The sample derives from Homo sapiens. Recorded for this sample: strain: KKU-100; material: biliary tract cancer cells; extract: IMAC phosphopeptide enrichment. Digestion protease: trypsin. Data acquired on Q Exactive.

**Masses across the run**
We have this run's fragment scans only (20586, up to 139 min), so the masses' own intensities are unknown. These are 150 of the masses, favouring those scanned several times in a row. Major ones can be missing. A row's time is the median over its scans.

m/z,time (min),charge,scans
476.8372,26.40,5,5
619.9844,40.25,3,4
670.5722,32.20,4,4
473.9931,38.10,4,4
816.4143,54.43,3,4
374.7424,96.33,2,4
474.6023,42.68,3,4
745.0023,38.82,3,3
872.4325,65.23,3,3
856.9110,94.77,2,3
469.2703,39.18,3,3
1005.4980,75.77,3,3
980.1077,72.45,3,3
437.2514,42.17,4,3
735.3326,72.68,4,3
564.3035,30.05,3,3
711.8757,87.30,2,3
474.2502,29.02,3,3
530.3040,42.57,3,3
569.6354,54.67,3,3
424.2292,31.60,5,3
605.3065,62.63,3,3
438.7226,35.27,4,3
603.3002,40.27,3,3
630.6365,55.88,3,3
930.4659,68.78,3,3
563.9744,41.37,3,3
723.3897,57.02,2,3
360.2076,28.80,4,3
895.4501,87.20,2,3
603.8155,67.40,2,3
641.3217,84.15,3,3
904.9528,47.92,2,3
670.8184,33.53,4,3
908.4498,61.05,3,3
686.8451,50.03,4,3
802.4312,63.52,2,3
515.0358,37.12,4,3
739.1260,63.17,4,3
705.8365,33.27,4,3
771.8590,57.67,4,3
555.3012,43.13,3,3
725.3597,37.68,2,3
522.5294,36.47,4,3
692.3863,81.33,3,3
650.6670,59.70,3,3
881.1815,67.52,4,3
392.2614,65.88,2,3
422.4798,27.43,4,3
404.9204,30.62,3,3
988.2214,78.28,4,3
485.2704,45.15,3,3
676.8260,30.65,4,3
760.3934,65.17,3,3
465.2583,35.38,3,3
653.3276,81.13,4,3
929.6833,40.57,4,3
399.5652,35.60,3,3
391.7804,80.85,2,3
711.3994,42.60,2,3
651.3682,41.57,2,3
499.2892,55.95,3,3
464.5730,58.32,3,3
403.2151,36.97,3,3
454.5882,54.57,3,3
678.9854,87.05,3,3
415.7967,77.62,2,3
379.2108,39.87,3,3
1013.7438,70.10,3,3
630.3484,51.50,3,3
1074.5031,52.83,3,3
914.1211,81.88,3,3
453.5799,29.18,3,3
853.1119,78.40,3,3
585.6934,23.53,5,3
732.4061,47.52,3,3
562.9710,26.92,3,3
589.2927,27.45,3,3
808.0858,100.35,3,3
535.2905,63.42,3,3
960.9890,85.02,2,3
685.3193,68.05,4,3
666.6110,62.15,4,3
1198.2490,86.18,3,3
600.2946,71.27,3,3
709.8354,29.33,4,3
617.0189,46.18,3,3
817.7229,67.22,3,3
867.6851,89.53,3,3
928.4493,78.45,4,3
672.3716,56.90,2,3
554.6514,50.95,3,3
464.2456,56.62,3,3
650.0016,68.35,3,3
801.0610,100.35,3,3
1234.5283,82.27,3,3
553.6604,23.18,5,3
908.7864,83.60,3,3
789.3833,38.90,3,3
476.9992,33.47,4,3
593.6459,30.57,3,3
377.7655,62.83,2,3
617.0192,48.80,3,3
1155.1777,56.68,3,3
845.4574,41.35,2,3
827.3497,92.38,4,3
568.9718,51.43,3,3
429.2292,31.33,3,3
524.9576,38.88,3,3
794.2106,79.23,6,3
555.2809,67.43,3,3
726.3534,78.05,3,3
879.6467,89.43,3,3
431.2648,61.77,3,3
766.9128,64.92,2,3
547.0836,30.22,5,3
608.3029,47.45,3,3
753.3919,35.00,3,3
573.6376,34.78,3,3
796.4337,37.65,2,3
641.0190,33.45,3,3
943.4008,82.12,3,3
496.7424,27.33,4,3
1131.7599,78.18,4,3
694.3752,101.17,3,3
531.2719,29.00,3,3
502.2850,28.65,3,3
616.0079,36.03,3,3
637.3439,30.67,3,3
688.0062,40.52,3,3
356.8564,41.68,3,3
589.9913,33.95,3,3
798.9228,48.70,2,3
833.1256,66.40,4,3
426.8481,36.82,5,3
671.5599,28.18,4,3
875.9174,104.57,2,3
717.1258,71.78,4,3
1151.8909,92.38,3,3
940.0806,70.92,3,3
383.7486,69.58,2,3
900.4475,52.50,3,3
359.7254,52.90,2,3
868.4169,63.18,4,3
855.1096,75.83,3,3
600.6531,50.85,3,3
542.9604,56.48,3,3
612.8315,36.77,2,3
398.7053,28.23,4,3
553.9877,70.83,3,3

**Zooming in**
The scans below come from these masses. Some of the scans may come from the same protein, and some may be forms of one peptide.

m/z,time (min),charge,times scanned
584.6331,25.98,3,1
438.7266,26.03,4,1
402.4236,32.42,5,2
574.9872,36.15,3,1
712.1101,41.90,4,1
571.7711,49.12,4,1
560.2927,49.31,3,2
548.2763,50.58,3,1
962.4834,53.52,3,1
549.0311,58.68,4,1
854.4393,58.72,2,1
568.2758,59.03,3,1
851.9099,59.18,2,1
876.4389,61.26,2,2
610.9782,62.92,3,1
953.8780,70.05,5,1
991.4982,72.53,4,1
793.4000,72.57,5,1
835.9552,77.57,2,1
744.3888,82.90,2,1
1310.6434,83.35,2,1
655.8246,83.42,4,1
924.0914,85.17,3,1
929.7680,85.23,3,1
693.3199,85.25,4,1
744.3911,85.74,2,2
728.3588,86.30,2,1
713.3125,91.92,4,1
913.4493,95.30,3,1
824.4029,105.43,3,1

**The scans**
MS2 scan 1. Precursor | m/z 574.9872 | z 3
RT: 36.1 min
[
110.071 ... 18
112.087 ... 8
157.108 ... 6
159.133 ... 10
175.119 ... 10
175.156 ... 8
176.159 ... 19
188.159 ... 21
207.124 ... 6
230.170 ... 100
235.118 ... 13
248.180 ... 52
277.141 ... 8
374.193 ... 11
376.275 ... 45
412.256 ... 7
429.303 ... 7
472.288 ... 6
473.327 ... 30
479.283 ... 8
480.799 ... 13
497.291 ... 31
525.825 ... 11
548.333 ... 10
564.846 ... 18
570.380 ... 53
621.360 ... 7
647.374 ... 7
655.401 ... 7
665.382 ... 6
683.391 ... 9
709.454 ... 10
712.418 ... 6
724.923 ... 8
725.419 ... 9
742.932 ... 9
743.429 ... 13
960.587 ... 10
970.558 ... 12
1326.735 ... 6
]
Marked peaks: 376.275 -> y1, 473.327 -> y2, 570.380 -> y3, 960.587 -> y6, 480.799 -> y6^2, 564.846 -> y8^2, 709.454 -> y4-NH3, 472.288 -> y6-NH3^2, 497.291 -> b3-H3PO4, 665.382 -> b5-H3PO4, 110.071 -> imm. H, 112.087 -> imm. R-NH3, 230.170 -> cleaved tag
Leading candidate: [TMT6plex]-PTS[Phospho]PAPHRPPK[TMT6plex]
Confidence: 90%
Also possible: [TMT6plex]-PT[Phospho]SPAPHRPPK[TMT6plex] (confidence 10%)
Localization is not certain.
Protein: NAD-dependent protein deacylase sirtuin-6 (SIRT6, Q8N6T7)

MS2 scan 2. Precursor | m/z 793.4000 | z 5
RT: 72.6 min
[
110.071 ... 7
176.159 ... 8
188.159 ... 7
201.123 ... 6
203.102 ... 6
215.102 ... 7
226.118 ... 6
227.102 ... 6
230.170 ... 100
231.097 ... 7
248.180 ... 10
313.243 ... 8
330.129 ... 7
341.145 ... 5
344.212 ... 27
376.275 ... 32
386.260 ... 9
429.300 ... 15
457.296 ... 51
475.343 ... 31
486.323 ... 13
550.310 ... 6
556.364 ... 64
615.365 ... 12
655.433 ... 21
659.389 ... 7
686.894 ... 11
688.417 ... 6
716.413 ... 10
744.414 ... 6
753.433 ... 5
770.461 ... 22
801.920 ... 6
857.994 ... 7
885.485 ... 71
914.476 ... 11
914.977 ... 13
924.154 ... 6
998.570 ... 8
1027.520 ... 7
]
Marked peaks: 376.275 -> y1, 475.343 -> y2, 344.212 -> b1, 457.296 -> b2, 556.364 -> b3, 655.433 -> b4, 770.461 -> b5, 885.485 -> b6, 998.570 -> b7, 659.389 -> y4-H3PO4, 753.433 -> b5-NH3, 429.300 -> a2, 203.102 -> TE-CO internal, 215.102 -> VD internal, 226.118 -> PQ internal, 227.102 -> PE internal, 231.097 -> TE internal, 330.129 -> VDD internal, 341.145 -> PQD internal, 486.323 -> QK[TMT6plex] internal, 615.365 -> EQK[TMT6plex] internal, 716.413 -> TEQK[TMT6plex] internal, 230.170 -> cleaved tag
Leading candidate: [TMT6plex]-NIVVDDITEQK[TMT6plex]PEPQDDGK[TMT6plex]S[Phospho]TES[Phospho]DVK[TMT6plex]
Confidence: 40%
Also possible: [TMT6plex]-NIVVDDITEQK[TMT6plex]PEPQDDGK[TMT6plex]ST[Phospho]ES[Phospho]DVK[TMT6plex] (confidence 30%); [TMT6plex]-NIVVDDIT[Phospho]EQK[TMT6plex]PEPQDDGK[TMT6plex]STES[Phospho]DVK[TMT6plex] (confidence 10%)
Localization is not certain.
Protein: Ribosomal biogenesis protein LAS1L (LAS1L, Q9Y4W2)

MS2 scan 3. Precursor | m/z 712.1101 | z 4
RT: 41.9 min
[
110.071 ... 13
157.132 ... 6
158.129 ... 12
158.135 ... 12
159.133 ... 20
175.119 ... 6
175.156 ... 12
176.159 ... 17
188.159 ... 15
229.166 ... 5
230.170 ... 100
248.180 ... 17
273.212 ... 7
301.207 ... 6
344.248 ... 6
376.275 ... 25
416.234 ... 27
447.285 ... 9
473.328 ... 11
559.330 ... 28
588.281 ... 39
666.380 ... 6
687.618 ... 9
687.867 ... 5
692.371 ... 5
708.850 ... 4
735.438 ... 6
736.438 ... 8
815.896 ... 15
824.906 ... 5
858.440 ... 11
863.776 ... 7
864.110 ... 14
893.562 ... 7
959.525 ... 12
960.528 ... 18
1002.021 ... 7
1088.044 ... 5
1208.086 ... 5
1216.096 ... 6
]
Marked peaks: 376.275 -> y1, 893.562 -> y3, 447.285 -> y3^2, 559.330 -> y5^2, 666.380 -> y7^2, 301.207 -> b1, 416.234 -> b2, 588.281 -> b4, 858.440 -> y11-H3PO4^2, 708.850 -> b10-H3PO4^2, 815.896 -> b12-H3PO4^2, 273.212 -> a1, 687.618 -> p-H3PO4^4, 110.071 -> imm. H, 230.170 -> cleaved tag, 687.867 -> p-H3PO4^4+i
Leading candidate: [TMT6plex]-ADGDSK[TMT6plex]GS[Phospho]EEVDSHC[Carbamidomethyl]K[TMT6plex]K[TMT6plex]
Confidence: 90%
Also possible: [TMT6plex]-ADGDS[Phospho]K[TMT6plex]GSEEVDSHC[Carbamidomethyl]K[TMT6plex]K[TMT6plex] (confidence 10%)
Localization is not certain.
Protein: Ribosomal biogenesis protein LAS1L (LAS1L, Q9Y4W2)

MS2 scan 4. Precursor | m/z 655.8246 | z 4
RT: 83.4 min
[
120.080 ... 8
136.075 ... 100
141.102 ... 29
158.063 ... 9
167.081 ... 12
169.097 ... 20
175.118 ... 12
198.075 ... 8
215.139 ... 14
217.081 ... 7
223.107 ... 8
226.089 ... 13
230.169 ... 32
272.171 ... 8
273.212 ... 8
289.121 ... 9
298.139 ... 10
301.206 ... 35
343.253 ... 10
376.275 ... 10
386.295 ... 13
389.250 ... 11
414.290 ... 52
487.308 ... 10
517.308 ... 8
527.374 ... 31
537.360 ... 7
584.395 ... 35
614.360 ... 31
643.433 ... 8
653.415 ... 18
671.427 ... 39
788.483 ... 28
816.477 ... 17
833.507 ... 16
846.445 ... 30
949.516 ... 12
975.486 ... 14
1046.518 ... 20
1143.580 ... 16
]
Marked peaks: 175.118 -> y1, 389.250 -> y3, 517.308 -> y4, 614.360 -> y5, 301.206 -> b1, 414.290 -> b2, 527.374 -> b3, 584.395 -> b4, 671.427 -> b5, 949.516 -> b7, 846.445 -> y7-H3PO4, 975.486 -> y8-H3PO4, 1046.518 -> y9-H3PO4, 1143.580 -> y10-H3PO4, 653.415 -> b5-H2O, 816.477 -> b6-H2O, 273.212 -> a1, 386.295 -> a2, 643.433 -> a5, 141.102 -> PA-CO internal, 169.097 -> PA internal, 215.139 -> LT internal, 217.081 -> SE internal, 298.139 -> PAE internal, 136.075 -> imm. Y, 230.169 -> cleaved tag
Leading candidate: [TMT6plex]-AILGSYDSELTPAEYS[Phospho]PQLTR
Confidence: 99%
Protein: Mitotic spindle assembly checkpoint protein MAD1 (MAD1L1, Q9Y6D9)

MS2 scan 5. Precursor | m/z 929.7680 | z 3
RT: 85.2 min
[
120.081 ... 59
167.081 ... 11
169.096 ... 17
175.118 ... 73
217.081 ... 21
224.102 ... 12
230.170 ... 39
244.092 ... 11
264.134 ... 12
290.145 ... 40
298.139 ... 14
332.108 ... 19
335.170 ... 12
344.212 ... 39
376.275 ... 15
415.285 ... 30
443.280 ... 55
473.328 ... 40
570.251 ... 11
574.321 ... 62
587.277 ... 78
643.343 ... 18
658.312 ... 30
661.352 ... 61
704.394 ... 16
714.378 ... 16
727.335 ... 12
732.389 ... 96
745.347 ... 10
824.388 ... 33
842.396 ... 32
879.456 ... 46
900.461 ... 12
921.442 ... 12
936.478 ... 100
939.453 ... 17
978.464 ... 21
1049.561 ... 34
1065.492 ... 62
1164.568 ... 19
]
Marked peaks: 175.118 -> y1, 290.145 -> y2, 587.277 -> y5, 658.312 -> y6, 344.212 -> b1, 443.280 -> b2, 570.251 -> y5-NH3, 727.335 -> y7-H3PO4, 824.388 -> y8-H3PO4, 921.442 -> y9-H3PO4, 978.464 -> y10-H3PO4, 1065.492 -> y11-H3PO4, 1164.568 -> y12-H3PO4, 415.285 -> a2, 169.096 -> AP internal, 217.081 -> TD internal, 244.092 -> DQ internal, 298.139 -> PAE internal, 332.108 -> TDD internal, 120.081 -> imm. F, 230.170 -> cleaved tag
Leading candidate: [TMT6plex]-NVM[Oxidation]SAFGLTDDQVSGPPS[Phospho]APAEDR picked at isotope +1
Confidence: 50%
Also possible: [TMT6plex]-NVM[Oxidation]SAFGLTDDQVS[Phospho]GPPSAPAEDR picked at isotope +1 (confidence 30%); [TMT6plex]-NVM[Oxidation]S[Phospho]AFGLTDDQVSGPPSAPAEDR picked at isotope +1 (confidence 5%)
Localization is not certain.
Protein: Protein TFG (TFG, Q92734)

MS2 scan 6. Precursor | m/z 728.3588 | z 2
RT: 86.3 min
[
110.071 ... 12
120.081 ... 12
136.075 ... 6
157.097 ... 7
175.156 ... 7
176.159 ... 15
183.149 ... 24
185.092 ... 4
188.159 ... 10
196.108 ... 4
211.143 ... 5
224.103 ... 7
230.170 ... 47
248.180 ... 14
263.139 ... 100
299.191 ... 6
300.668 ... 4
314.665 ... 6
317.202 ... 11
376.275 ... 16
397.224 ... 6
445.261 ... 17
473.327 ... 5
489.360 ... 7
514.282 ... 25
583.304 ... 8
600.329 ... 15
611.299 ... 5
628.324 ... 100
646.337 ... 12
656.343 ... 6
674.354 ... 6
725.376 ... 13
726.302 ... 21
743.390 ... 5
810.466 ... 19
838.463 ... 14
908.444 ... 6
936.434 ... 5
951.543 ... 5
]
Marked peaks: 263.139 -> y2, 317.202 -> b1, 445.261 -> b2, 726.302 -> b4, 936.434 -> b6, 514.282 -> b3-H3PO4, 628.324 -> b4-H3PO4, 725.376 -> b5-H3PO4, 838.463 -> b6-H3PO4, 951.543 -> b7-H3PO4, 908.444 -> a6, 157.097 -> SP-CO internal, 183.149 -> PI-CO internal, 185.092 -> SP internal, 211.143 -> PI internal, 120.081 -> imm. F, 230.170 -> cleaved tag
Leading candidate: [TMT6plex]-SQS[Phospho]NPILGSPF
Confidence: 99%
Protein: Mitogen-activated protein kinase kinase kinase 20 (MAP3K20, Q9NYL2)

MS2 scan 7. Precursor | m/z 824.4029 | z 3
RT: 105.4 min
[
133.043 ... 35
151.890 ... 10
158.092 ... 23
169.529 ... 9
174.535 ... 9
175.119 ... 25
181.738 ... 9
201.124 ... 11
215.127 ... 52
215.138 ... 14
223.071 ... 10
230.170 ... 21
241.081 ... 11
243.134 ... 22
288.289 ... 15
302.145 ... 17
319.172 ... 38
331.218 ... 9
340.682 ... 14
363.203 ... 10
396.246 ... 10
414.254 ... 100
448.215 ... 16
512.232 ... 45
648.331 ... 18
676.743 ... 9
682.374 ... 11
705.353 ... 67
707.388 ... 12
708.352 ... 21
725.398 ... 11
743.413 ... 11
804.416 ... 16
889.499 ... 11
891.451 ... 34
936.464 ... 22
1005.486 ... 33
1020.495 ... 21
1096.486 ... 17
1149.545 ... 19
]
Marked peaks: 175.119 -> y1, 319.172 -> y3, 448.215 -> y4, 648.331 -> y6, 705.353 -> y7, 804.416 -> y8, 891.451 -> y9, 1020.495 -> y10, 1149.545 -> y11, 331.218 -> b1, 512.232 -> b2, 708.352 -> b4, 936.464 -> b6, 1096.486 -> b7, 158.092 -> y1-NH3, 302.145 -> y3-NH3, 414.254 -> b2-H3PO4, 725.398 -> b5-H3PO4, 201.124 -> SL internal, 215.138 -> LE-CO internal, 243.134 -> LE internal, 133.043 -> imm. C(cam), 230.170 -> cleaved tag
Leading candidate: [TMT6plex]-TT[Phospho]PVDLC[Carbamidomethyl]LLEESVGSLEGSR
Confidence: 98%
Protein: Protein mono-ADP-ribosyltransferase PARP4 (PARP4, Q9UKK3)

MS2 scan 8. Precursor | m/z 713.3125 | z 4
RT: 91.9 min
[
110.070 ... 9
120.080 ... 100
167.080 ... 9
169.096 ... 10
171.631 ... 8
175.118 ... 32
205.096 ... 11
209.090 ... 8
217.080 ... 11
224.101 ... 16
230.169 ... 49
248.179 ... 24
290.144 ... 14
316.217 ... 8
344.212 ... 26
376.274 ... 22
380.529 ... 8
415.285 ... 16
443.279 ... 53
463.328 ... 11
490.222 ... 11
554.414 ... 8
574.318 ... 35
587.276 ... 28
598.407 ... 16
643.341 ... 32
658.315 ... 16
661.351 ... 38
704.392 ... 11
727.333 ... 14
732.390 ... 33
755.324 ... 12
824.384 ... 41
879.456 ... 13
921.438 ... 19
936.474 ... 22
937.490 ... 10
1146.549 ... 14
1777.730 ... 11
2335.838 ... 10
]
Marked peaks: 175.118 -> y1, 290.144 -> y2, 490.222 -> y4, 587.276 -> y5, 658.315 -> y6, 344.212 -> b1, 443.279 -> b2, 574.318 -> b3, 661.351 -> b4, 732.390 -> b5, 879.456 -> b6, 936.474 -> b7, 727.333 -> y7-H3PO4, 824.384 -> y8-H3PO4, 921.438 -> y9-H3PO4, 643.341 -> b4-H2O, 316.217 -> a1, 415.285 -> a2, 704.392 -> a5, 169.096 -> AP internal, 205.096 -> FG internal, 217.080 -> TD internal, 120.080 -> imm. F, 230.169 -> cleaved tag
Leading candidate: [TMT6plex]-NVMSAFGLTDDQVS[Phospho]GPPS[Phospho]APAEDR
Confidence: 80%
Also possible: [TMT6plex]-NVMSAFGLT[Phospho]DDQVSGPPS[Phospho]APAEDR (confidence 20%)
Localization is not certain.
Protein: Protein TFG (TFG, Q92734)

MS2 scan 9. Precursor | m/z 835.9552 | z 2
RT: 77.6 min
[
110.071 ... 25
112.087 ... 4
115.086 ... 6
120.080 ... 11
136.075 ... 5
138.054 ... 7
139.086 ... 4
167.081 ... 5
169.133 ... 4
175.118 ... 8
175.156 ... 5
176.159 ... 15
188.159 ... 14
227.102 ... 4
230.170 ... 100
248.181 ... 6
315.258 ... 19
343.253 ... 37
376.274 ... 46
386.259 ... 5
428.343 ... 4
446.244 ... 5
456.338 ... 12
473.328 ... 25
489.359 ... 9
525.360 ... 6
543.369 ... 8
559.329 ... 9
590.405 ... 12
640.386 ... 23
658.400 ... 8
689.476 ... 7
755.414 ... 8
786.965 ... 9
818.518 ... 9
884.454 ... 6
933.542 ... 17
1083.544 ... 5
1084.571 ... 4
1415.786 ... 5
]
Marked peaks: 376.274 -> y1, 489.359 -> y2, 590.405 -> y3, 689.476 -> y4, 818.518 -> y5, 933.542 -> y6, 343.253 -> b1, 456.338 -> b2, 525.360 -> b3-H3PO4, 640.386 -> b4-H3PO4, 755.414 -> b5-H3PO4, 884.454 -> b6-H3PO4, 1084.571 -> b8-H3PO4, 315.258 -> a1, 428.343 -> a2, 786.965 -> p-H3PO4^2, 230.170 -> cleaved tag
Leading candidate: [TMT6plex]-LLS[Phospho]N[Deamidated]DEVTIK[TMT6plex]
Confidence: 90%
Protein: Protein TFG (TFG, Q92734)

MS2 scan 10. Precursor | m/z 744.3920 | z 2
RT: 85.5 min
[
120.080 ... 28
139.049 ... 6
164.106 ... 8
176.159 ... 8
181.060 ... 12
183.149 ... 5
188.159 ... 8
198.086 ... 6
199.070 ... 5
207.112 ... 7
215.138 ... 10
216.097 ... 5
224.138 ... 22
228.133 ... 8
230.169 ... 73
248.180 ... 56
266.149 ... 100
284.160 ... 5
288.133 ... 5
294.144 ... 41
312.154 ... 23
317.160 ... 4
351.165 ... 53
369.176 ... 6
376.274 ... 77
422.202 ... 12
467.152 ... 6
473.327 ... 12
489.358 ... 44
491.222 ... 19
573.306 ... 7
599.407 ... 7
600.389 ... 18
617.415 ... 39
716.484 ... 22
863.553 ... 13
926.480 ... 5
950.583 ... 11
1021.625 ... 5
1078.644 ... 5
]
Marked peaks: 376.274 -> y1, 489.358 -> y2, 617.415 -> y3, 716.484 -> y4, 863.553 -> y5, 950.583 -> y6, 1021.625 -> y7, 1078.644 -> y8, 467.152 -> b4, 599.407 -> y3-H2O, 600.389 -> y3-NH3, 199.070 -> b2-H3PO4, 312.154 -> b3-H3PO4, 369.176 -> b4-H3PO4, 198.086 -> GAS-H2O internal, 216.097 -> GAS internal, 120.080 -> imm. F, 230.169 -> cleaved tag
Leading candidate: [Acetyl]-SS[Phospho]LGASFVQIK[TMT6plex]
Confidence: 65%
Also possible: [Acetyl]-S[Phospho]SLGASFVQIK[TMT6plex] (confidence 35%)
Localization is not certain.
Protein: Mitogen-activated protein kinase kinase kinase 20 (MAP3K20, Q9NYL2)

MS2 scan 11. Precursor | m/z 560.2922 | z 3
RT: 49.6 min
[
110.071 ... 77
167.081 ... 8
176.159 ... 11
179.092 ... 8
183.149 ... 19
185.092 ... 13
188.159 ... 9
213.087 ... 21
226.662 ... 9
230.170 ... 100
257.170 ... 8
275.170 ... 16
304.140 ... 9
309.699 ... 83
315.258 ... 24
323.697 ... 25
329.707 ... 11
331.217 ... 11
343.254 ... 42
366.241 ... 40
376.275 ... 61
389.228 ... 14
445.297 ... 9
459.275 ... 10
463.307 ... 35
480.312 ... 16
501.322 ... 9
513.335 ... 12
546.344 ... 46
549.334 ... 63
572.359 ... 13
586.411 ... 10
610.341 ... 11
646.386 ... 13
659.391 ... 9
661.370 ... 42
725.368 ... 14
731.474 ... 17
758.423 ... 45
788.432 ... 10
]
Marked peaks: 376.275 -> y1, 463.307 -> y2, 610.341 -> y3, 725.368 -> y4, 343.254 -> b1, 480.312 -> b2, 445.297 -> y2-H2O, 546.344 -> y3-CH4SO, 661.370 -> y4-CH4SO, 758.423 -> y5-CH4SO, 549.334 -> b3-H3PO4, 275.170 -> b3-H3PO4^2, 646.386 -> b4-H3PO4, 323.697 -> b4-H3PO4^2, 315.258 -> a1, 185.092 -> PD-CO internal, 213.087 -> PD internal, 110.071 -> imm. H, 230.170 -> cleaved tag
Leading candidate: [TMT6plex]-IHS[Phospho]PIPDM[Oxidation]SK[TMT6plex]
Confidence: 98%
Protein: Zinc finger CCHC domain-containing protein 8 (ZCCHC8, Q6NZY4)

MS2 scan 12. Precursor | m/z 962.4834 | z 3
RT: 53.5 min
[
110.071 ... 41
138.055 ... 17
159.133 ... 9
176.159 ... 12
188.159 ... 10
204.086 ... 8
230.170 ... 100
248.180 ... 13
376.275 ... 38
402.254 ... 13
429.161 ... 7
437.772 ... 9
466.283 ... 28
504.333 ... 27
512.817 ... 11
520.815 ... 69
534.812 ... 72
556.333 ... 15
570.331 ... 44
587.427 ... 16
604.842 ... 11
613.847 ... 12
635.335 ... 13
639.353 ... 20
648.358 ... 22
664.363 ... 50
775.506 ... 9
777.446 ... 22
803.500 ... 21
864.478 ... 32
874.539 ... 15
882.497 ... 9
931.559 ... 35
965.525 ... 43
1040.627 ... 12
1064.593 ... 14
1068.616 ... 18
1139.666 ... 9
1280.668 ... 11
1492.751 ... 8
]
Marked peaks: 376.275 -> y1, 504.333 -> y2, 664.363 -> y3, 777.446 -> y4, 864.478 -> y5, 965.525 -> y6, 1064.593 -> y7, 1280.668 -> y9, 1492.751 -> y11, 587.427 -> b1, 803.500 -> b3, 402.254 -> b3^2, 874.539 -> b4, 437.772 -> b4^2, 931.559 -> b5, 466.283 -> b5^2, 1068.616 -> b6, 534.812 -> b6^2, 570.331 -> b7^2, 613.847 -> b8^2, 604.842 -> b8-H2O^2, 648.358 -> b9-H3PO4^2, 775.506 -> a3, 1040.627 -> a6, 429.161 -> PDSE internal, 110.071 -> imm. H, 230.170 -> cleaved tag
Leading candidate: [TMT6plex]-K[TMT6plex]SEAGHASS[Phospho]PDSEVTSLC[Carbamidomethyl]QK[TMT6plex]
Confidence: 90%
Also possible: [TMT6plex]-K[TMT6plex]SEAGHAS[Phospho]SPDSEVTSLC[Carbamidomethyl]QK[TMT6plex] (confidence 10%)
Localization is not certain.
Protein: Zinc finger CCHC domain-containing protein 8 (ZCCHC8, Q6NZY4)

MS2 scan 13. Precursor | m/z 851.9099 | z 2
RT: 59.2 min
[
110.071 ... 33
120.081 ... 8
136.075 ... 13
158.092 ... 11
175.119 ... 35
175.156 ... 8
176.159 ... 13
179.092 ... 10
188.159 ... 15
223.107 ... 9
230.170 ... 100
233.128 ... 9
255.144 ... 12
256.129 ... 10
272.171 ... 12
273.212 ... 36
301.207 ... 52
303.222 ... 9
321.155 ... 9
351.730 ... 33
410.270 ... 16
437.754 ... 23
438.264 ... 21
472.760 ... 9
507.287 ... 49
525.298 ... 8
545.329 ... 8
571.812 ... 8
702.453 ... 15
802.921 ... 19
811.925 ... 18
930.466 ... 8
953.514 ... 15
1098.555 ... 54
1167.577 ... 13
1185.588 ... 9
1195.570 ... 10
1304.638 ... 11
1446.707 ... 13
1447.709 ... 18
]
Marked peaks: 175.119 -> y1, 930.466 -> y8, 1098.555 -> y10, 301.207 -> b1, 438.264 -> b2, 158.092 -> y1-NH3, 321.155 -> y2-NH3, 1167.577 -> y11-H3PO4, 1304.638 -> y12-H3PO4, 507.287 -> b3-H3PO4, 273.212 -> a1, 410.270 -> a2, 802.921 -> p-H3PO4^2, 256.129 -> PAS internal, 110.071 -> imm. H, 120.081 -> imm. F, 136.075 -> imm. Y, 230.170 -> cleaved tag
Leading candidate: [TMT6plex]-AHS[Phospho]PASLSFASYR
Confidence: 90%
Protein: Protein mono-ADP-ribosyltransferase PARP4 (PARP4, Q9UKK3)

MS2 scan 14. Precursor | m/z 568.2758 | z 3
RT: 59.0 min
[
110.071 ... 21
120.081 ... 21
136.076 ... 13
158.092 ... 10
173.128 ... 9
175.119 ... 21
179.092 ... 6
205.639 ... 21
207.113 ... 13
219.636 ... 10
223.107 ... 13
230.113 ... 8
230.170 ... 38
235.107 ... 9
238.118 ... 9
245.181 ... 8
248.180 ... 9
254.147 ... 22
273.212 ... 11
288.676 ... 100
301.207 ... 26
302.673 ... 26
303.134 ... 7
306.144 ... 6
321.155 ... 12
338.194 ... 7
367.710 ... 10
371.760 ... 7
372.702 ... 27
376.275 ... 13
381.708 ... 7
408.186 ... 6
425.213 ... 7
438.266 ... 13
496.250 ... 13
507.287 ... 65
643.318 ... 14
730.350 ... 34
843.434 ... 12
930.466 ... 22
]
The same neutral mass as scan 13, at another charge and at about the same time. Recurring here: that scan's b1, b2, y1 and y8.
Marked peaks: 175.119 -> y1, 425.213 -> y3, 496.250 -> y4, 643.318 -> y5, 730.350 -> y6, 843.434 -> y7, 930.466 -> y8, 301.207 -> b1, 438.266 -> b2, 219.636 -> b2^2, 303.134 -> b3^2, 158.092 -> y1-NH3, 321.155 -> y2-NH3, 408.186 -> y3-NH3, 507.287 -> b3-H3PO4, 254.147 -> b3-H3PO4^2, 302.673 -> b4-H3PO4^2, 338.194 -> b5-H3PO4^2, 381.708 -> b6-H3PO4^2, 273.212 -> a1, 207.113 -> SF-CO internal, 235.107 -> SF internal, 306.144 -> SFA internal, 110.071 -> imm. H, 120.081 -> imm. F, 136.076 -> imm. Y, 230.170 -> cleaved tag
Leading candidate: [TMT6plex]-AHS[Phospho]PASLSFASYR
Confidence: 99%
Protein: Protein mono-ADP-ribosyltransferase PARP4 (PARP4, Q9UKK3)

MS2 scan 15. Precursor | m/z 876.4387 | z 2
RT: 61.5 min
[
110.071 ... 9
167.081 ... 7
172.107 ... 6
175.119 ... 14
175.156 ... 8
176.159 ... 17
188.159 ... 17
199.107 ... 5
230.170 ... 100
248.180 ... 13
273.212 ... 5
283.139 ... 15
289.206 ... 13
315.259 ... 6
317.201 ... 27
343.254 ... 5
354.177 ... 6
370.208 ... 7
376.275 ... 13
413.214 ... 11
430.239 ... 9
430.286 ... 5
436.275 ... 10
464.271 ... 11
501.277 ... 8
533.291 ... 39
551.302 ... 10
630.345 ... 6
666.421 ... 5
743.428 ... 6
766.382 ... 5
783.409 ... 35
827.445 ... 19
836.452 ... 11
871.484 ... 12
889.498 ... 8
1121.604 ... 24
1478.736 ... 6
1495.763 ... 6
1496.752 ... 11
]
Marked peaks: 175.119 -> y1, 430.239 -> y4, 501.277 -> y5, 783.409 -> y8, 1121.604 -> y11, 317.201 -> b1, 464.271 -> b2, 413.214 -> y4-NH3, 766.382 -> y8-NH3, 533.291 -> b3-H3PO4, 630.345 -> b4-H3PO4, 743.428 -> b5-H3PO4, 871.484 -> b6-H3PO4, 289.206 -> a1, 436.275 -> a2, 827.445 -> p-H3PO4^2, 199.107 -> PT internal, 283.139 -> QPG internal, 354.177 -> PGQA internal, 230.170 -> cleaved tag
Leading candidate: [TMT6plex]-SFS[Phospho]PLQPGQAPTGR
Confidence: 99%
Protein: Autophagy-related protein 9A (ATG9A, Q7Z3C6)

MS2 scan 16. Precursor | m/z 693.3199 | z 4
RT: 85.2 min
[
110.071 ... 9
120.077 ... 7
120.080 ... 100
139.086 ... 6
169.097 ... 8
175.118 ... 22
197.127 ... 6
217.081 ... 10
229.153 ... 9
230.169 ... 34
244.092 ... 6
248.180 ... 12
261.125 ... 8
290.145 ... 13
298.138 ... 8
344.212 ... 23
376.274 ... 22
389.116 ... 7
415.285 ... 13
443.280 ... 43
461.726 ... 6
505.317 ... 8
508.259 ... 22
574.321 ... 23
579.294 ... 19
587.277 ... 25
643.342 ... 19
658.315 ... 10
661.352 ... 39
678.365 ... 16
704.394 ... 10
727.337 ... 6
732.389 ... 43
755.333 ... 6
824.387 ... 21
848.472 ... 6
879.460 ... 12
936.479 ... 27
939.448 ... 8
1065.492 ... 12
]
Marked peaks: 175.118 -> y1, 290.145 -> y2, 587.277 -> y5, 658.315 -> y6, 344.212 -> b1, 443.280 -> b2, 574.321 -> b3, 661.352 -> b4, 732.389 -> b5, 879.460 -> b6, 936.479 -> b7, 727.337 -> y7-H3PO4, 824.387 -> y8-H3PO4, 1065.492 -> y11-H3PO4, 643.342 -> b4-H2O, 415.285 -> a2, 704.394 -> a5, 169.097 -> AP internal, 217.081 -> TD internal, 244.092 -> DQ internal, 298.138 -> PAE internal, 120.080 -> imm. F, 230.169 -> cleaved tag
Leading candidate: [TMT6plex]-NVMSAFGLTDDQVSGPPS[Phospho]APAEDR
Confidence: 80%
Also possible: [TMT6plex]-NVMSAFGLTDDQVS[Phospho]GPPSAPAEDR (confidence 15%)
Localization is not certain.
Protein: Protein TFG (TFG, Q92734)

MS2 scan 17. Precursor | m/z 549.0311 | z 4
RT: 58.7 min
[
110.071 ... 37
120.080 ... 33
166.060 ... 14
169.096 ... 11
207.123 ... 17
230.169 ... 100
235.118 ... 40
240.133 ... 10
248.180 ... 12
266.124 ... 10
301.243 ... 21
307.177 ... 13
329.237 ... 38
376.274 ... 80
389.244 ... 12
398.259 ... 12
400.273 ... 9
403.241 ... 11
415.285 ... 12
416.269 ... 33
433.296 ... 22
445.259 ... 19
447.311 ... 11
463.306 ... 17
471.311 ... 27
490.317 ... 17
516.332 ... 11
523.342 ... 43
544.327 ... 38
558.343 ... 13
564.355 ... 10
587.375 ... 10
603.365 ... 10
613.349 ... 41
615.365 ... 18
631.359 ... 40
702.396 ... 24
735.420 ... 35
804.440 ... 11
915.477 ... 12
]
Marked peaks: 376.274 -> y1, 523.342 -> y2, 735.420 -> y4, 329.237 -> b1, 416.269 -> b2, 544.327 -> b3, 631.359 -> b4, 702.396 -> b5, 804.440 -> y5-H3PO4, 398.259 -> b2-H2O, 613.349 -> b4-H2O, 301.243 -> a1, 516.332 -> a3, 603.365 -> a4, 207.123 -> PH-CO internal, 235.118 -> PH internal, 266.124 -> HQ internal, 110.071 -> imm. H, 120.080 -> imm. F, 230.169 -> cleaved tag
Leading candidate: [TMT6plex]-VSQSALNPHQS[Phospho]PDFK[TMT6plex]
Confidence: 99%
Protein: Mitogen-activated protein kinase kinase kinase 20 (MAP3K20, Q9NYL2)

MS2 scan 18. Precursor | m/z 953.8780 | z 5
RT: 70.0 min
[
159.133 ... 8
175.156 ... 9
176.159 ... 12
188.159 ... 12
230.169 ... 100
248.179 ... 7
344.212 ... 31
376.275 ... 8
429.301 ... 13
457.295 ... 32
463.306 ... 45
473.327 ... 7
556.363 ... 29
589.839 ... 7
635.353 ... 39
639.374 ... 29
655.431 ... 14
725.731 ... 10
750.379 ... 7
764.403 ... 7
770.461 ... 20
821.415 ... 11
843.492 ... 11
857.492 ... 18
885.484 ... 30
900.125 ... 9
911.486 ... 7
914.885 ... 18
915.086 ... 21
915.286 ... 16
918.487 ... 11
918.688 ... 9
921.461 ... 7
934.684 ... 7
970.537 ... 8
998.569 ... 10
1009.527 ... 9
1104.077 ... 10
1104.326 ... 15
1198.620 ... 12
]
Marked peaks: 376.275 -> y1, 463.306 -> y2, 635.353 -> y4, 750.379 -> y5, 821.415 -> y6, 589.839 -> y7^2, 639.374 -> y8^2, 344.212 -> b1, 457.295 -> b2, 556.363 -> b3, 655.431 -> b4, 770.461 -> b5, 885.484 -> b6, 998.569 -> b7, 857.492 -> b11^2, 970.537 -> b13^2, 429.301 -> a2, 230.169 -> cleaved tag
Leading candidate: [TMT6plex]-NIVVDDITEQK[TMT6plex]PEPQDDGK[TMT6plex]S[Phospho]TES[Phospho]DVK[TMT6plex]ADGDSK[TMT6plex]
Confidence: 35%
Also possible: [TMT6plex]-NIVVDDITEQK[TMT6plex]PEPQDDGK[TMT6plex]S[Phospho]T[Phospho]ESDVK[TMT6plex]ADGDSK[TMT6plex] (confidence 30%); [TMT6plex]-NIVVDDITEQK[TMT6plex]PEPQDDGK[TMT6plex]ST[Phospho]ES[Phospho]DVK[TMT6plex]ADGDSK[TMT6plex] (confidence 25%)
Localization is not certain.
Protein: Ribosomal biogenesis protein LAS1L (LAS1L, Q9Y4W2)

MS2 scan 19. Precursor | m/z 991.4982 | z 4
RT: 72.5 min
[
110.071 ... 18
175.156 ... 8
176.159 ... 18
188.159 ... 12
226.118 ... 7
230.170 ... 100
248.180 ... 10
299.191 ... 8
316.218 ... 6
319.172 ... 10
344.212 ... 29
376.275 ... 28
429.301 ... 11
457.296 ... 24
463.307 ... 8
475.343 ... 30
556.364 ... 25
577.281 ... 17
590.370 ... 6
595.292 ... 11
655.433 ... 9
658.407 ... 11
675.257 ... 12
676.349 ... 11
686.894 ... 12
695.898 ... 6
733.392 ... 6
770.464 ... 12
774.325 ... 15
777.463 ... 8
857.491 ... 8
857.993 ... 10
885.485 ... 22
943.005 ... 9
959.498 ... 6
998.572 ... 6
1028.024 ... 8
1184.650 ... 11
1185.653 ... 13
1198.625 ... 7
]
Marked peaks: 376.275 -> y1, 475.343 -> y2, 590.370 -> y3, 344.212 -> b1, 457.296 -> b2, 556.364 -> b3, 655.433 -> b4, 770.464 -> b5, 885.485 -> b6, 998.572 -> b7, 857.491 -> b11^2, 316.218 -> a1, 429.301 -> a2, 230.170 -> cleaved tag, 857.993 -> b11^2+i
Leading candidate: [TMT6plex]-NIVVDDITEQK[TMT6plex]PEPQDDGK[TMT6plex]S[Phospho]TES[Phospho]DVK[TMT6plex]
Confidence: 25%
Also possible: [TMT6plex]-NIVVDDITEQK[TMT6plex]PEPQDDGK[TMT6plex]ST[Phospho]ES[Phospho]DVK[TMT6plex] (confidence 20%); [TMT6plex]-NIVVDDITEQK[TMT6plex]PEPQDDGK[TMT6plex]S[Phospho]T[Phospho]ESDVK[TMT6plex] (confidence 15%); [TMT6plex]-NIVVDDIT[Phospho]EQK[TMT6plex]PEPQDDGK[TMT6plex]STES[Phospho]DVK[TMT6plex] (confidence 10%)
Localization is not certain.
Protein: Ribosomal biogenesis protein LAS1L (LAS1L, Q9Y4W2), if the peptide is right

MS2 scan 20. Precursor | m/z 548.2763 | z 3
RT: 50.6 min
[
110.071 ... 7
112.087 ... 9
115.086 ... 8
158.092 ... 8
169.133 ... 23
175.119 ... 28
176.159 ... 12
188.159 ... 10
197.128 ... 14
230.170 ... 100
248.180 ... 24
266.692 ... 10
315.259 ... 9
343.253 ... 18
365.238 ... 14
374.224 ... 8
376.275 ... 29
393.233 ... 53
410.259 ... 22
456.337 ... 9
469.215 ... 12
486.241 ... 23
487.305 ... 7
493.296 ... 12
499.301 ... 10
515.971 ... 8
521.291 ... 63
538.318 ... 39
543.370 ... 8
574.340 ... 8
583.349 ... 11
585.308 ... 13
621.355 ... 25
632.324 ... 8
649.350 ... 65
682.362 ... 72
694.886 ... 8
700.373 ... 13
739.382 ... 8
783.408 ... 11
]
Marked peaks: 175.119 -> y1, 393.233 -> b1, 521.291 -> b2, 649.350 -> b3, 158.092 -> y1-NH3, 486.241 -> y4-H3PO4, 585.308 -> y5-H3PO4, 682.362 -> y6-H3PO4, 783.408 -> y7-H3PO4, 632.324 -> b3-NH3, 365.238 -> a1, 493.296 -> a2, 621.355 -> a3, 169.133 -> PV-CO internal, 197.128 -> PV internal, 112.087 -> imm. R-NH3, 230.170 -> cleaved tag
Leading candidate: [TMT6plex]-YQQITPVNQS[Phospho]R
Confidence: 95%
Protein: Mitogen-activated protein kinase kinase kinase 20 (MAP3K20, Q9NYL2)

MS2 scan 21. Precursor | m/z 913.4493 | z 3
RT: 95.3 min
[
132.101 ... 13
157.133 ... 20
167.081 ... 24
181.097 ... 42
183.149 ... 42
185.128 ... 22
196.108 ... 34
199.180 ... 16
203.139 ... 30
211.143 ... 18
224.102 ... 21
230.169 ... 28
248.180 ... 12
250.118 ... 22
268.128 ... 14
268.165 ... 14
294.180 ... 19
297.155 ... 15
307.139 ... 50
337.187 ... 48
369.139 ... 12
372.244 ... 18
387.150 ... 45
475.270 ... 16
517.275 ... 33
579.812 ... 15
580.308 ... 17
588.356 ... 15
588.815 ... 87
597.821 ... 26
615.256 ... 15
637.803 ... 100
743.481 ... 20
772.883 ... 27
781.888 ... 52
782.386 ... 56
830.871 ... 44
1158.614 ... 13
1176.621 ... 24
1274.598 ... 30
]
Marked peaks: no ion series assigned
Leading candidate: unidentified

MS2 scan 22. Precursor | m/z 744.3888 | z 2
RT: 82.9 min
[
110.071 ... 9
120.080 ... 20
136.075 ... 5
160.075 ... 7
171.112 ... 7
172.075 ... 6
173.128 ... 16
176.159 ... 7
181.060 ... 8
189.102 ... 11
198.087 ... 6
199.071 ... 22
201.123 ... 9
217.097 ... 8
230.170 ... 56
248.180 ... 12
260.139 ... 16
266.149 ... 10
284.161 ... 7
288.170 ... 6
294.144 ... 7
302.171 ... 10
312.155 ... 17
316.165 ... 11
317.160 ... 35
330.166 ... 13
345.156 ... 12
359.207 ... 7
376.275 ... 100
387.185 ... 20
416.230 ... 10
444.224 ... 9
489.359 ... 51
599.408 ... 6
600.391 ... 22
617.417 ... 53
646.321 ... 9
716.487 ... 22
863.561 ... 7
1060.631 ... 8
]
Marked peaks: 376.275 -> y1, 489.359 -> y2, 617.417 -> y3, 716.487 -> y4, 863.561 -> y5, 330.166 -> b3, 387.185 -> b4, 599.408 -> y3-H2O, 600.391 -> y3-NH3, 1060.631 -> y8-H3PO4, 199.071 -> b2-H2O, 312.155 -> b3-H2O, 302.171 -> a3, 171.112 -> LG internal, 173.128 -> SL-CO internal, 201.123 -> SL internal, 120.080 -> imm. F, 230.170 -> cleaved tag
Leading candidate: [Acetyl]-SSLGAS[Phospho]FVQIK[TMT6plex]
Confidence: 99%
Protein: Mitogen-activated protein kinase kinase kinase 20 (MAP3K20, Q9NYL2)

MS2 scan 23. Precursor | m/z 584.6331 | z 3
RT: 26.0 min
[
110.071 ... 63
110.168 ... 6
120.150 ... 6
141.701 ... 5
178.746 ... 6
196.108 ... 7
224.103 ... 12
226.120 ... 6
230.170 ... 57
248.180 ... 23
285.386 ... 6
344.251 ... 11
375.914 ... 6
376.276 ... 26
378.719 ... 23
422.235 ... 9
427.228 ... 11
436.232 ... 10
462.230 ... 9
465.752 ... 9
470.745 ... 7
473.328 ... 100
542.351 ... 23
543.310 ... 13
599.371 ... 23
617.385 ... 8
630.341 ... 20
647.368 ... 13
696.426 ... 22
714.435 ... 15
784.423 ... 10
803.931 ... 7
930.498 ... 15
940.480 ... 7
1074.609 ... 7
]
Marked peaks: 376.276 -> y1, 473.328 -> y2, 617.385 -> y4, 714.435 -> y5, 647.368 -> b4, 784.423 -> b5, 436.232 -> b6^2, 542.351 -> y3-H2O, 599.371 -> y4-H2O, 696.426 -> y5-H2O, 543.310 -> b3-NH3, 630.341 -> b4-NH3, 427.228 -> b6-H2O^2, 940.480 -> b7-H3PO4, 470.745 -> b7-H3PO4^2, 110.071 -> imm. H, 230.170 -> cleaved tag
Leading candidate: [TMT6plex]-RSSSHSS[Phospho]PGSPK[TMT6plex]
Confidence: 85%
Also possible: [TMT6plex]-RSSSHS[Phospho]SPGSPK[TMT6plex] (confidence 10%)
Localization is not certain.
Protein: Zinc finger CCHC domain-containing protein 8 (ZCCHC8, Q6NZY4)

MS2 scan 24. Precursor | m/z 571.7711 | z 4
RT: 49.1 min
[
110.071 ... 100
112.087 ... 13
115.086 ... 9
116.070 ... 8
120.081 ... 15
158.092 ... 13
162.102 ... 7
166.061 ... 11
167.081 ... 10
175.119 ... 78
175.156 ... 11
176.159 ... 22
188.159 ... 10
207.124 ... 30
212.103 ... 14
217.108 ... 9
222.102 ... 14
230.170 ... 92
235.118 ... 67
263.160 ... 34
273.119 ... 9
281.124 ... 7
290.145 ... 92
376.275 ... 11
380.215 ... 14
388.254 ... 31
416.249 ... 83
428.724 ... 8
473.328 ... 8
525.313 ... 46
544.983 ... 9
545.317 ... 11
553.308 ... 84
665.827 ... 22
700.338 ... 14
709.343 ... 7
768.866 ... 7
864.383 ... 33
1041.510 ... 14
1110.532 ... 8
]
Marked peaks: 175.119 -> y1, 290.145 -> y2, 864.383 -> y7, 665.827 -> y11^2, 416.249 -> b1, 553.308 -> b2, 158.092 -> y1-NH3, 273.119 -> y2-NH3, 700.338 -> y12-H3PO4^2, 768.866 -> y13-H3PO4^2, 428.724 -> b5-H3PO4^2, 388.254 -> a1, 525.313 -> a2, 207.124 -> HP-CO internal, 212.103 -> PN internal, 235.118 -> HP internal, 110.071 -> imm. H, 112.087 -> imm. R-NH3, 120.081 -> imm. F, 230.170 -> cleaved tag
Leading candidate: [TMT6plex]-WHPHS[Phospho]PNVRPSFQDDR
Confidence: 99%
Protein: Isoform 2 of Band 4.1-like protein 4B (EPB41L4B, Q9H329-2)

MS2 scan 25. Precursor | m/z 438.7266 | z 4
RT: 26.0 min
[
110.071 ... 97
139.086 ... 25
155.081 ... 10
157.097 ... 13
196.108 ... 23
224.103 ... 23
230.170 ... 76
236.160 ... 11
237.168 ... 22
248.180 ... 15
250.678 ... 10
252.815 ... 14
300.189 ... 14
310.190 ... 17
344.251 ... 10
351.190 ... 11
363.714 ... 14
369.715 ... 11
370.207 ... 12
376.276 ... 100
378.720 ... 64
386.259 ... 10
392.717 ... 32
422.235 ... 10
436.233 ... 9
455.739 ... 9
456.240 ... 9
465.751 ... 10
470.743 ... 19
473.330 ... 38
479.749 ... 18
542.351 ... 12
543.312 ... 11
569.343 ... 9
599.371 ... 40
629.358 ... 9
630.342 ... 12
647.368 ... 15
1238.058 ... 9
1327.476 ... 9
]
The same neutral mass as scan 23, at another charge and at about the same time. A modification may sit on another residue here, which would move the fragments between the two sites. Shared peaks include that scan's b4, b6^2, y1 and y2.
Marked peaks: 376.276 -> y1, 473.330 -> y2, 237.168 -> y2^2, 647.368 -> b4, 392.717 -> b5^2, 436.233 -> b6^2, 479.749 -> b7^2, 542.351 -> y3-H3PO4, 599.371 -> y4-H3PO4, 300.189 -> y4-H3PO4^2, 543.312 -> b3-NH3, 629.358 -> b4-H2O, 630.342 -> b4-NH3, 470.743 -> b7-H2O^2, 155.081 -> PG internal, 110.071 -> imm. H, 230.170 -> cleaved tag
Leading candidate: [TMT6plex]-RSSSHSSPGS[Phospho]PK[TMT6plex]
Confidence: 98%
Protein: Zinc finger CCHC domain-containing protein 8 (ZCCHC8, Q6NZY4)

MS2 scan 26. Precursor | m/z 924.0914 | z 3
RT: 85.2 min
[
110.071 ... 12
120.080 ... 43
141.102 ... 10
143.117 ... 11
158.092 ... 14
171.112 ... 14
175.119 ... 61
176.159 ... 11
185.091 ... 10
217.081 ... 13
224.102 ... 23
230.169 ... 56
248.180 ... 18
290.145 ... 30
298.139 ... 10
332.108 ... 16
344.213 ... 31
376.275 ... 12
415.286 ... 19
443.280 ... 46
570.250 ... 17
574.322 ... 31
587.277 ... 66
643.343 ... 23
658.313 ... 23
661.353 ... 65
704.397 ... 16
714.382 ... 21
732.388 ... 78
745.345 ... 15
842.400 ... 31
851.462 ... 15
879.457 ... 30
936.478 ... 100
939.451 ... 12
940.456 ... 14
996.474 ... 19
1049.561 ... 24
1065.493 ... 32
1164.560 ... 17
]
Marked peaks: 175.119 -> y1, 290.145 -> y2, 587.277 -> y5, 658.313 -> y6, 745.345 -> y7, 842.400 -> y8, 939.451 -> y9, 996.474 -> y10, 344.213 -> b1, 443.280 -> b2, 574.322 -> b3, 661.353 -> b4, 732.388 -> b5, 879.457 -> b6, 936.478 -> b7, 1049.561 -> b8, 158.092 -> y1-NH3, 570.250 -> y5-NH3, 1065.493 -> y11-H3PO4, 1164.560 -> y12-H3PO4, 643.343 -> b4-H2O, 714.382 -> b5-H2O, 415.286 -> a2, 704.397 -> a5, 851.462 -> a6, 143.117 -> GL-CO internal, 171.112 -> GL internal, 185.091 -> PS internal, 217.081 -> TD internal, 298.139 -> PAE internal, 332.108 -> TDD internal, 120.080 -> imm. F, 230.169 -> cleaved tag, 940.456 -> y9+i
Leading candidate: [TMT6plex]-NVMSAFGLTDDQVS[Phospho]GPPSAPAEDR
Confidence: 99%
Protein: Protein TFG (TFG, Q92734)

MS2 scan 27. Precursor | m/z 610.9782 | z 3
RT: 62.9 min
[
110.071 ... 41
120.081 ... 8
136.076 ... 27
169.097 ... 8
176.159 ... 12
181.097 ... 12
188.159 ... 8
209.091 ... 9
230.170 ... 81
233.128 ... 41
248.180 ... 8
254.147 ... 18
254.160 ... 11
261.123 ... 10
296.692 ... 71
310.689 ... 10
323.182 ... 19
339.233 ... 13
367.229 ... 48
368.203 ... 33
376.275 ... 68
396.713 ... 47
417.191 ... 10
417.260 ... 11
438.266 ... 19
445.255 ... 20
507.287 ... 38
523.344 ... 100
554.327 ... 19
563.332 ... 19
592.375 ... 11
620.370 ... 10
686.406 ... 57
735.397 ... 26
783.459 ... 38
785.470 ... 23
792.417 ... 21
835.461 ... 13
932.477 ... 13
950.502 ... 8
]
Marked peaks: 376.275 -> y1, 523.344 -> y2, 686.406 -> y3, 783.459 -> y4, 367.229 -> b1, 438.266 -> b2, 417.191 -> b5^2, 507.287 -> b3-H3PO4, 254.147 -> b3-H3PO4^2, 620.370 -> b4-H3PO4, 310.689 -> b4-H3PO4^2, 735.397 -> b5-H3PO4, 368.203 -> b5-H3PO4^2, 792.417 -> b6-H3PO4, 396.713 -> b6-H3PO4^2, 339.233 -> a1, 233.128 -> PY-CO internal, 261.123 -> PY internal, 110.071 -> imm. H, 120.081 -> imm. F, 136.076 -> imm. Y, 230.170 -> cleaved tag
Leading candidate: [TMT6plex]-HAS[Phospho]LDGASPYFK[TMT6plex]
Confidence: 99%
Protein: Voltage-dependent calcium channel beta subunit-associated regulatory protein (CBARP, Q8N350)

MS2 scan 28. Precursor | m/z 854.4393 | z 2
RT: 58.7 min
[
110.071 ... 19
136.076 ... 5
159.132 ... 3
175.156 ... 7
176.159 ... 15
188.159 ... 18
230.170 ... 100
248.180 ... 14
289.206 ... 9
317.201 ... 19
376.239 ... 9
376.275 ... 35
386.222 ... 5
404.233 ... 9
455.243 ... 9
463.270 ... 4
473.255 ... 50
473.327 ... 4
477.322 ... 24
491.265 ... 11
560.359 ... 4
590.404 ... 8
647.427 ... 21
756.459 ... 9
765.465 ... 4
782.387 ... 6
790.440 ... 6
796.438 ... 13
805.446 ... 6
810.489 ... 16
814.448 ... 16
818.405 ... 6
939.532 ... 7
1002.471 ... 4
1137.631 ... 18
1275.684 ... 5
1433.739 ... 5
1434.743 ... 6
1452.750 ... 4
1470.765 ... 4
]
Marked peaks: 376.275 -> y1, 477.322 -> y2, 590.404 -> y3, 647.427 -> y4, 810.489 -> y5, 317.201 -> b1, 404.233 -> b2, 491.265 -> b3, 386.222 -> b2-H2O, 473.255 -> b3-H2O, 289.206 -> a1, 376.239 -> a2, 463.270 -> a3, 136.076 -> imm. Y, 230.170 -> cleaved tag
Leading candidate: [TMT6plex]-SSSPT[Phospho]QYGLTK[TMT6plex] picked at isotope +1
Confidence: 50%
Also possible: [TMT6plex]-SSSPT[Phospho]Q[Deamidated]YGLTK[TMT6plex] (confidence 25%); [TMT6plex]-SSS[Phospho]PTQYGLTK[TMT6plex] picked at isotope +1 (confidence 20%)
Protein: Mitogen-activated protein kinase kinase kinase 20 (MAP3K20, Q9NYL2)

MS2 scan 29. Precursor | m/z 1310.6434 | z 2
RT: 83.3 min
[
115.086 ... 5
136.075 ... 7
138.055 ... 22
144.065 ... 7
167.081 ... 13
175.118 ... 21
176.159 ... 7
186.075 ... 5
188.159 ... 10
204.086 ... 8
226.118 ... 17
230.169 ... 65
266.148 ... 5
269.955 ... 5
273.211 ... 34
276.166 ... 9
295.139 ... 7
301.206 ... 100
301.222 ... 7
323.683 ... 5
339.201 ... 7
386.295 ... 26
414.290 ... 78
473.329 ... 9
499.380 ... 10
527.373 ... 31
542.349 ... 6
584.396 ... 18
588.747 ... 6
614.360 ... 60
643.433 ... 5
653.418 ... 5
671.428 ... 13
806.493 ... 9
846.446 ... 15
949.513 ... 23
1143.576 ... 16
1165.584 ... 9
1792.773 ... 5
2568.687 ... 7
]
Same neutral mass as scan 4, in a different charge state and at about the same time. The peaks in common include that scan's b1, b2, b3, b4, b5, b7, y1 and y5.
Marked peaks: 175.118 -> y1, 276.166 -> y2, 614.360 -> y5, 301.206 -> b1, 414.290 -> b2, 527.373 -> b3, 584.396 -> b4, 671.428 -> b5, 949.513 -> b7, 1165.584 -> b9, 846.446 -> y7-H3PO4, 1143.576 -> y10-H3PO4, 653.418 -> b5-H2O, 273.211 -> a1, 386.295 -> a2, 499.380 -> a3, 643.433 -> a5, 226.118 -> PQ internal, 339.201 -> PQL internal, 136.075 -> imm. Y, 230.169 -> cleaved tag
Leading candidate: [TMT6plex]-AILGSYDSELTPAEYS[Phospho]PQLTR
Confidence: 99%
Protein: Mitotic spindle assembly checkpoint protein MAD1 (MAD1L1, Q9Y6D9)

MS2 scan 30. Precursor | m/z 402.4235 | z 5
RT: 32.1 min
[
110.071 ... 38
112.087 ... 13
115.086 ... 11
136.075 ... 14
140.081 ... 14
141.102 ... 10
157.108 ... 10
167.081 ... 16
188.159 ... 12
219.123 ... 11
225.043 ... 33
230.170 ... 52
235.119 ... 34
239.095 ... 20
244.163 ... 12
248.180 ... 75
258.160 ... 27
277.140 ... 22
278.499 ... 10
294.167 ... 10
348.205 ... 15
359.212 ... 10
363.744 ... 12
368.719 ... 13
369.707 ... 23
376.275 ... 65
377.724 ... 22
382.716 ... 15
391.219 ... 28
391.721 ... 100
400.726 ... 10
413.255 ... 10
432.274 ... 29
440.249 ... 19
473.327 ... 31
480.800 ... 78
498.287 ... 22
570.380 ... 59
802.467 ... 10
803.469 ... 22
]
Compared with scan 1, the neutral mass is about 285.14 Da heavier. Recurring here: that scan's y1, y2, y3 and y6^2.
Marked peaks: 376.275 -> y1, 473.327 -> y2, 570.380 -> y3, 363.744 -> y4^2, 432.274 -> y5^2, 480.800 -> y6^2, 359.212 -> b1, 258.160 -> b2^2, 498.287 -> b2-NH3, 348.205 -> b4-H3PO4^2, 391.721 -> b5-H3PO4^2, 440.249 -> b6-H3PO4^2, 235.119 -> PH internal, 294.167 -> HR internal, 391.219 -> PHR internal, 110.071 -> imm. H, 112.087 -> imm. R-NH3, 230.170 -> cleaved tag
Leading candidate: [TMT6plex]-ERPT[Phospho]SPAPHRPPK[TMT6plex]
Confidence: 50%
Also possible: [TMT6plex]-ERPTS[Phospho]PAPHRPPK[TMT6plex] (confidence 45%)
Localization is not certain.
Protein: NAD-dependent protein deacylase sirtuin-6 (SIRT6, Q8N6T7)

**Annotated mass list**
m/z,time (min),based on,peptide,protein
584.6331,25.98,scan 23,[TMT6plex]-RSSSHSS[Phospho]PGSPK[TMT6plex] (site uncertain),ZCCHC8
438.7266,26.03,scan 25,[TMT6plex]-RSSSHSSPGS[Phospho]PK[TMT6plex],ZCCHC8
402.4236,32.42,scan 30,[TMT6plex]-ERPT[Phospho]SPAPHRPPK[TMT6plex] (site uncertain),SIRT6
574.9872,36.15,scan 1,[TMT6plex]-PTS[Phospho]PAPHRPPK[TMT6plex] (site uncertain),SIRT6
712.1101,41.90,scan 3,[TMT6plex]-ADGDSK[TMT6plex]GS[Phospho]EEVDSHC[Carbamidomethyl]K[TMT6plex]K[TMT6plex] (site uncertain),LAS1L
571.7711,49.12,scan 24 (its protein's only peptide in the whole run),[TMT6plex]-WHPHS[Phospho]PNVRPSFQDDR,EPB41L4B (rests on one peptide)
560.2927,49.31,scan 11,[TMT6plex]-IHS[Phospho]PIPDM[Oxidation]SK[TMT6plex],ZCCHC8
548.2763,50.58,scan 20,[TMT6plex]-YQQITPVNQS[Phospho]R,MAP3K20
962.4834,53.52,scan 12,[TMT6plex]-K[TMT6plex]SEAGHASS[Phospho]PDSEVTSLC[Carbamidomethyl]QK[TMT6plex] (site uncertain),ZCCHC8
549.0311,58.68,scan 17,[TMT6plex]-VSQSALNPHQS[Phospho]PDFK[TMT6plex],MAP3K20
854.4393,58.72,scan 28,[TMT6plex]-SSSPT[Phospho]QYGLTK[TMT6plex] picked at isotope +1 (modification uncertain),MAP3K20
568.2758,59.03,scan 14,[TMT6plex]-AHS[Phospho]PASLSFASYR,PARP4
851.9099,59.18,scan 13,[TMT6plex]-AHS[Phospho]PASLSFASYR,PARP4
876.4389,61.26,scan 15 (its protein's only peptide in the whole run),[TMT6plex]-SFS[Phospho]PLQPGQAPTGR,ATG9A (rests on one peptide)
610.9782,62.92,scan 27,[TMT6plex]-HAS[Phospho]LDGASPYFK[TMT6plex],CBARP
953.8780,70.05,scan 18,[TMT6plex]-NIVVDDITEQK[TMT6plex]PEPQDDGK[TMT6plex]S[Phospho]TES[Phospho]DVK[TMT6plex]ADGDSK[TMT6plex] (site uncertain),LAS1L
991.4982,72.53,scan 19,[TMT6plex]-NIVVDDITEQK[TMT6plex]PEPQDDGK[TMT6plex]S[Phospho]TES[Phospho]DVK[TMT6plex] (only a guess),"LAS1L, if the peptide is right"
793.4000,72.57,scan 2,[TMT6plex]-NIVVDDITEQK[TMT6plex]PEPQDDGK[TMT6plex]S[Phospho]TES[Phospho]DVK[TMT6plex] (site uncertain),LAS1L
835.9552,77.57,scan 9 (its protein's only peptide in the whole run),[TMT6plex]-LLS[Phospho]N[Deamidated]DEVTIK[TMT6plex],TFG (rests on one peptide)
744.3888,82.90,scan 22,[Acetyl]-SSLGAS[Phospho]FVQIK[TMT6plex],MAP3K20
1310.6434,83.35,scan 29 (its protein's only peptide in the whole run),[TMT6plex]-AILGSYDSELTPAEYS[Phospho]PQLTR,MAD1L1 (rests on one peptide)
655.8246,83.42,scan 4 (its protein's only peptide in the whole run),[TMT6plex]-AILGSYDSELTPAEYS[Phospho]PQLTR,MAD1L1 (rests on one peptide)
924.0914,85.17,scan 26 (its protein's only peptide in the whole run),[TMT6plex]-NVMSAFGLTDDQVS[Phospho]GPPSAPAEDR,TFG (rests on one peptide)
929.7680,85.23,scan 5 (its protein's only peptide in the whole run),[TMT6plex]-NVM[Oxidation]SAFGLTDDQVSGPPS[Phospho]APAEDR picked at isotope +1 (site uncertain),TFG (rests on one peptide)
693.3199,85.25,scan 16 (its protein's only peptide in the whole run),[TMT6plex]-NVMSAFGLTDDQVSGPPS[Phospho]APAEDR (site uncertain),TFG (rests on one peptide)
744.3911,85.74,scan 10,[Acetyl]-SS[Phospho]LGASFVQIK[TMT6plex] (site uncertain),MAP3K20
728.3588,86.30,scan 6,[TMT6plex]-SQS[Phospho]NPILGSPF,MAP3K20
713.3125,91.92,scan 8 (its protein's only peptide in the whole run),[TMT6plex]-NVMSAFGLTDDQVS[Phospho]GPPS[Phospho]APAEDR (site uncertain),TFG (rests on one peptide)
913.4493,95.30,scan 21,unknown,-
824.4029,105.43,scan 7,[TMT6plex]-TT[Phospho]PVDLC[Carbamidomethyl]LLEESVGSLEGSR,PARP4

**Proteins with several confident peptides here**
- Scans 1 and 30: 2 peptides of NAD-dependent protein deacylase sirtuin-6 (SIRT6, Q8N6T7). These scans cover residues 334-346 of its 355 residues.
- Scans 2, 3 and 18: 3 peptides of Ribosomal biogenesis protein LAS1L (LAS1L, Q9Y4W2). These scans cover residues 216-258 of its 734 residues. Scan 19 may belong here too.
- Scans 5, 8, 9, 16 and 26: 2 peptides of Protein TFG (TFG, Q92734). These scans cover residues 48-57 and 180-203 of its 400 residues.
- Scans 6, 10, 17, 20, 22 and 28: 5 peptides of Mitogen-activated protein kinase kinase kinase 20 (MAP3K20, Q9NYL2). These scans cover residues 2-12, 591-601, 624-645 and 717-731 of its 800 residues.
- Scans 7, 13 and 14: 2 peptides of Protein mono-ADP-ribosyltransferase PARP4 (PARP4, Q9UKK3). These scans cover residues 1333-1345 and 1493-1512 of its 1724 residues.
- Scans 11, 12, 23 and 25: 3 peptides of Zinc finger CCHC domain-containing protein 8 (ZCCHC8, Q6NZY4). These scans cover residues 418-429, 590-609 and 656-665 of its 707 residues.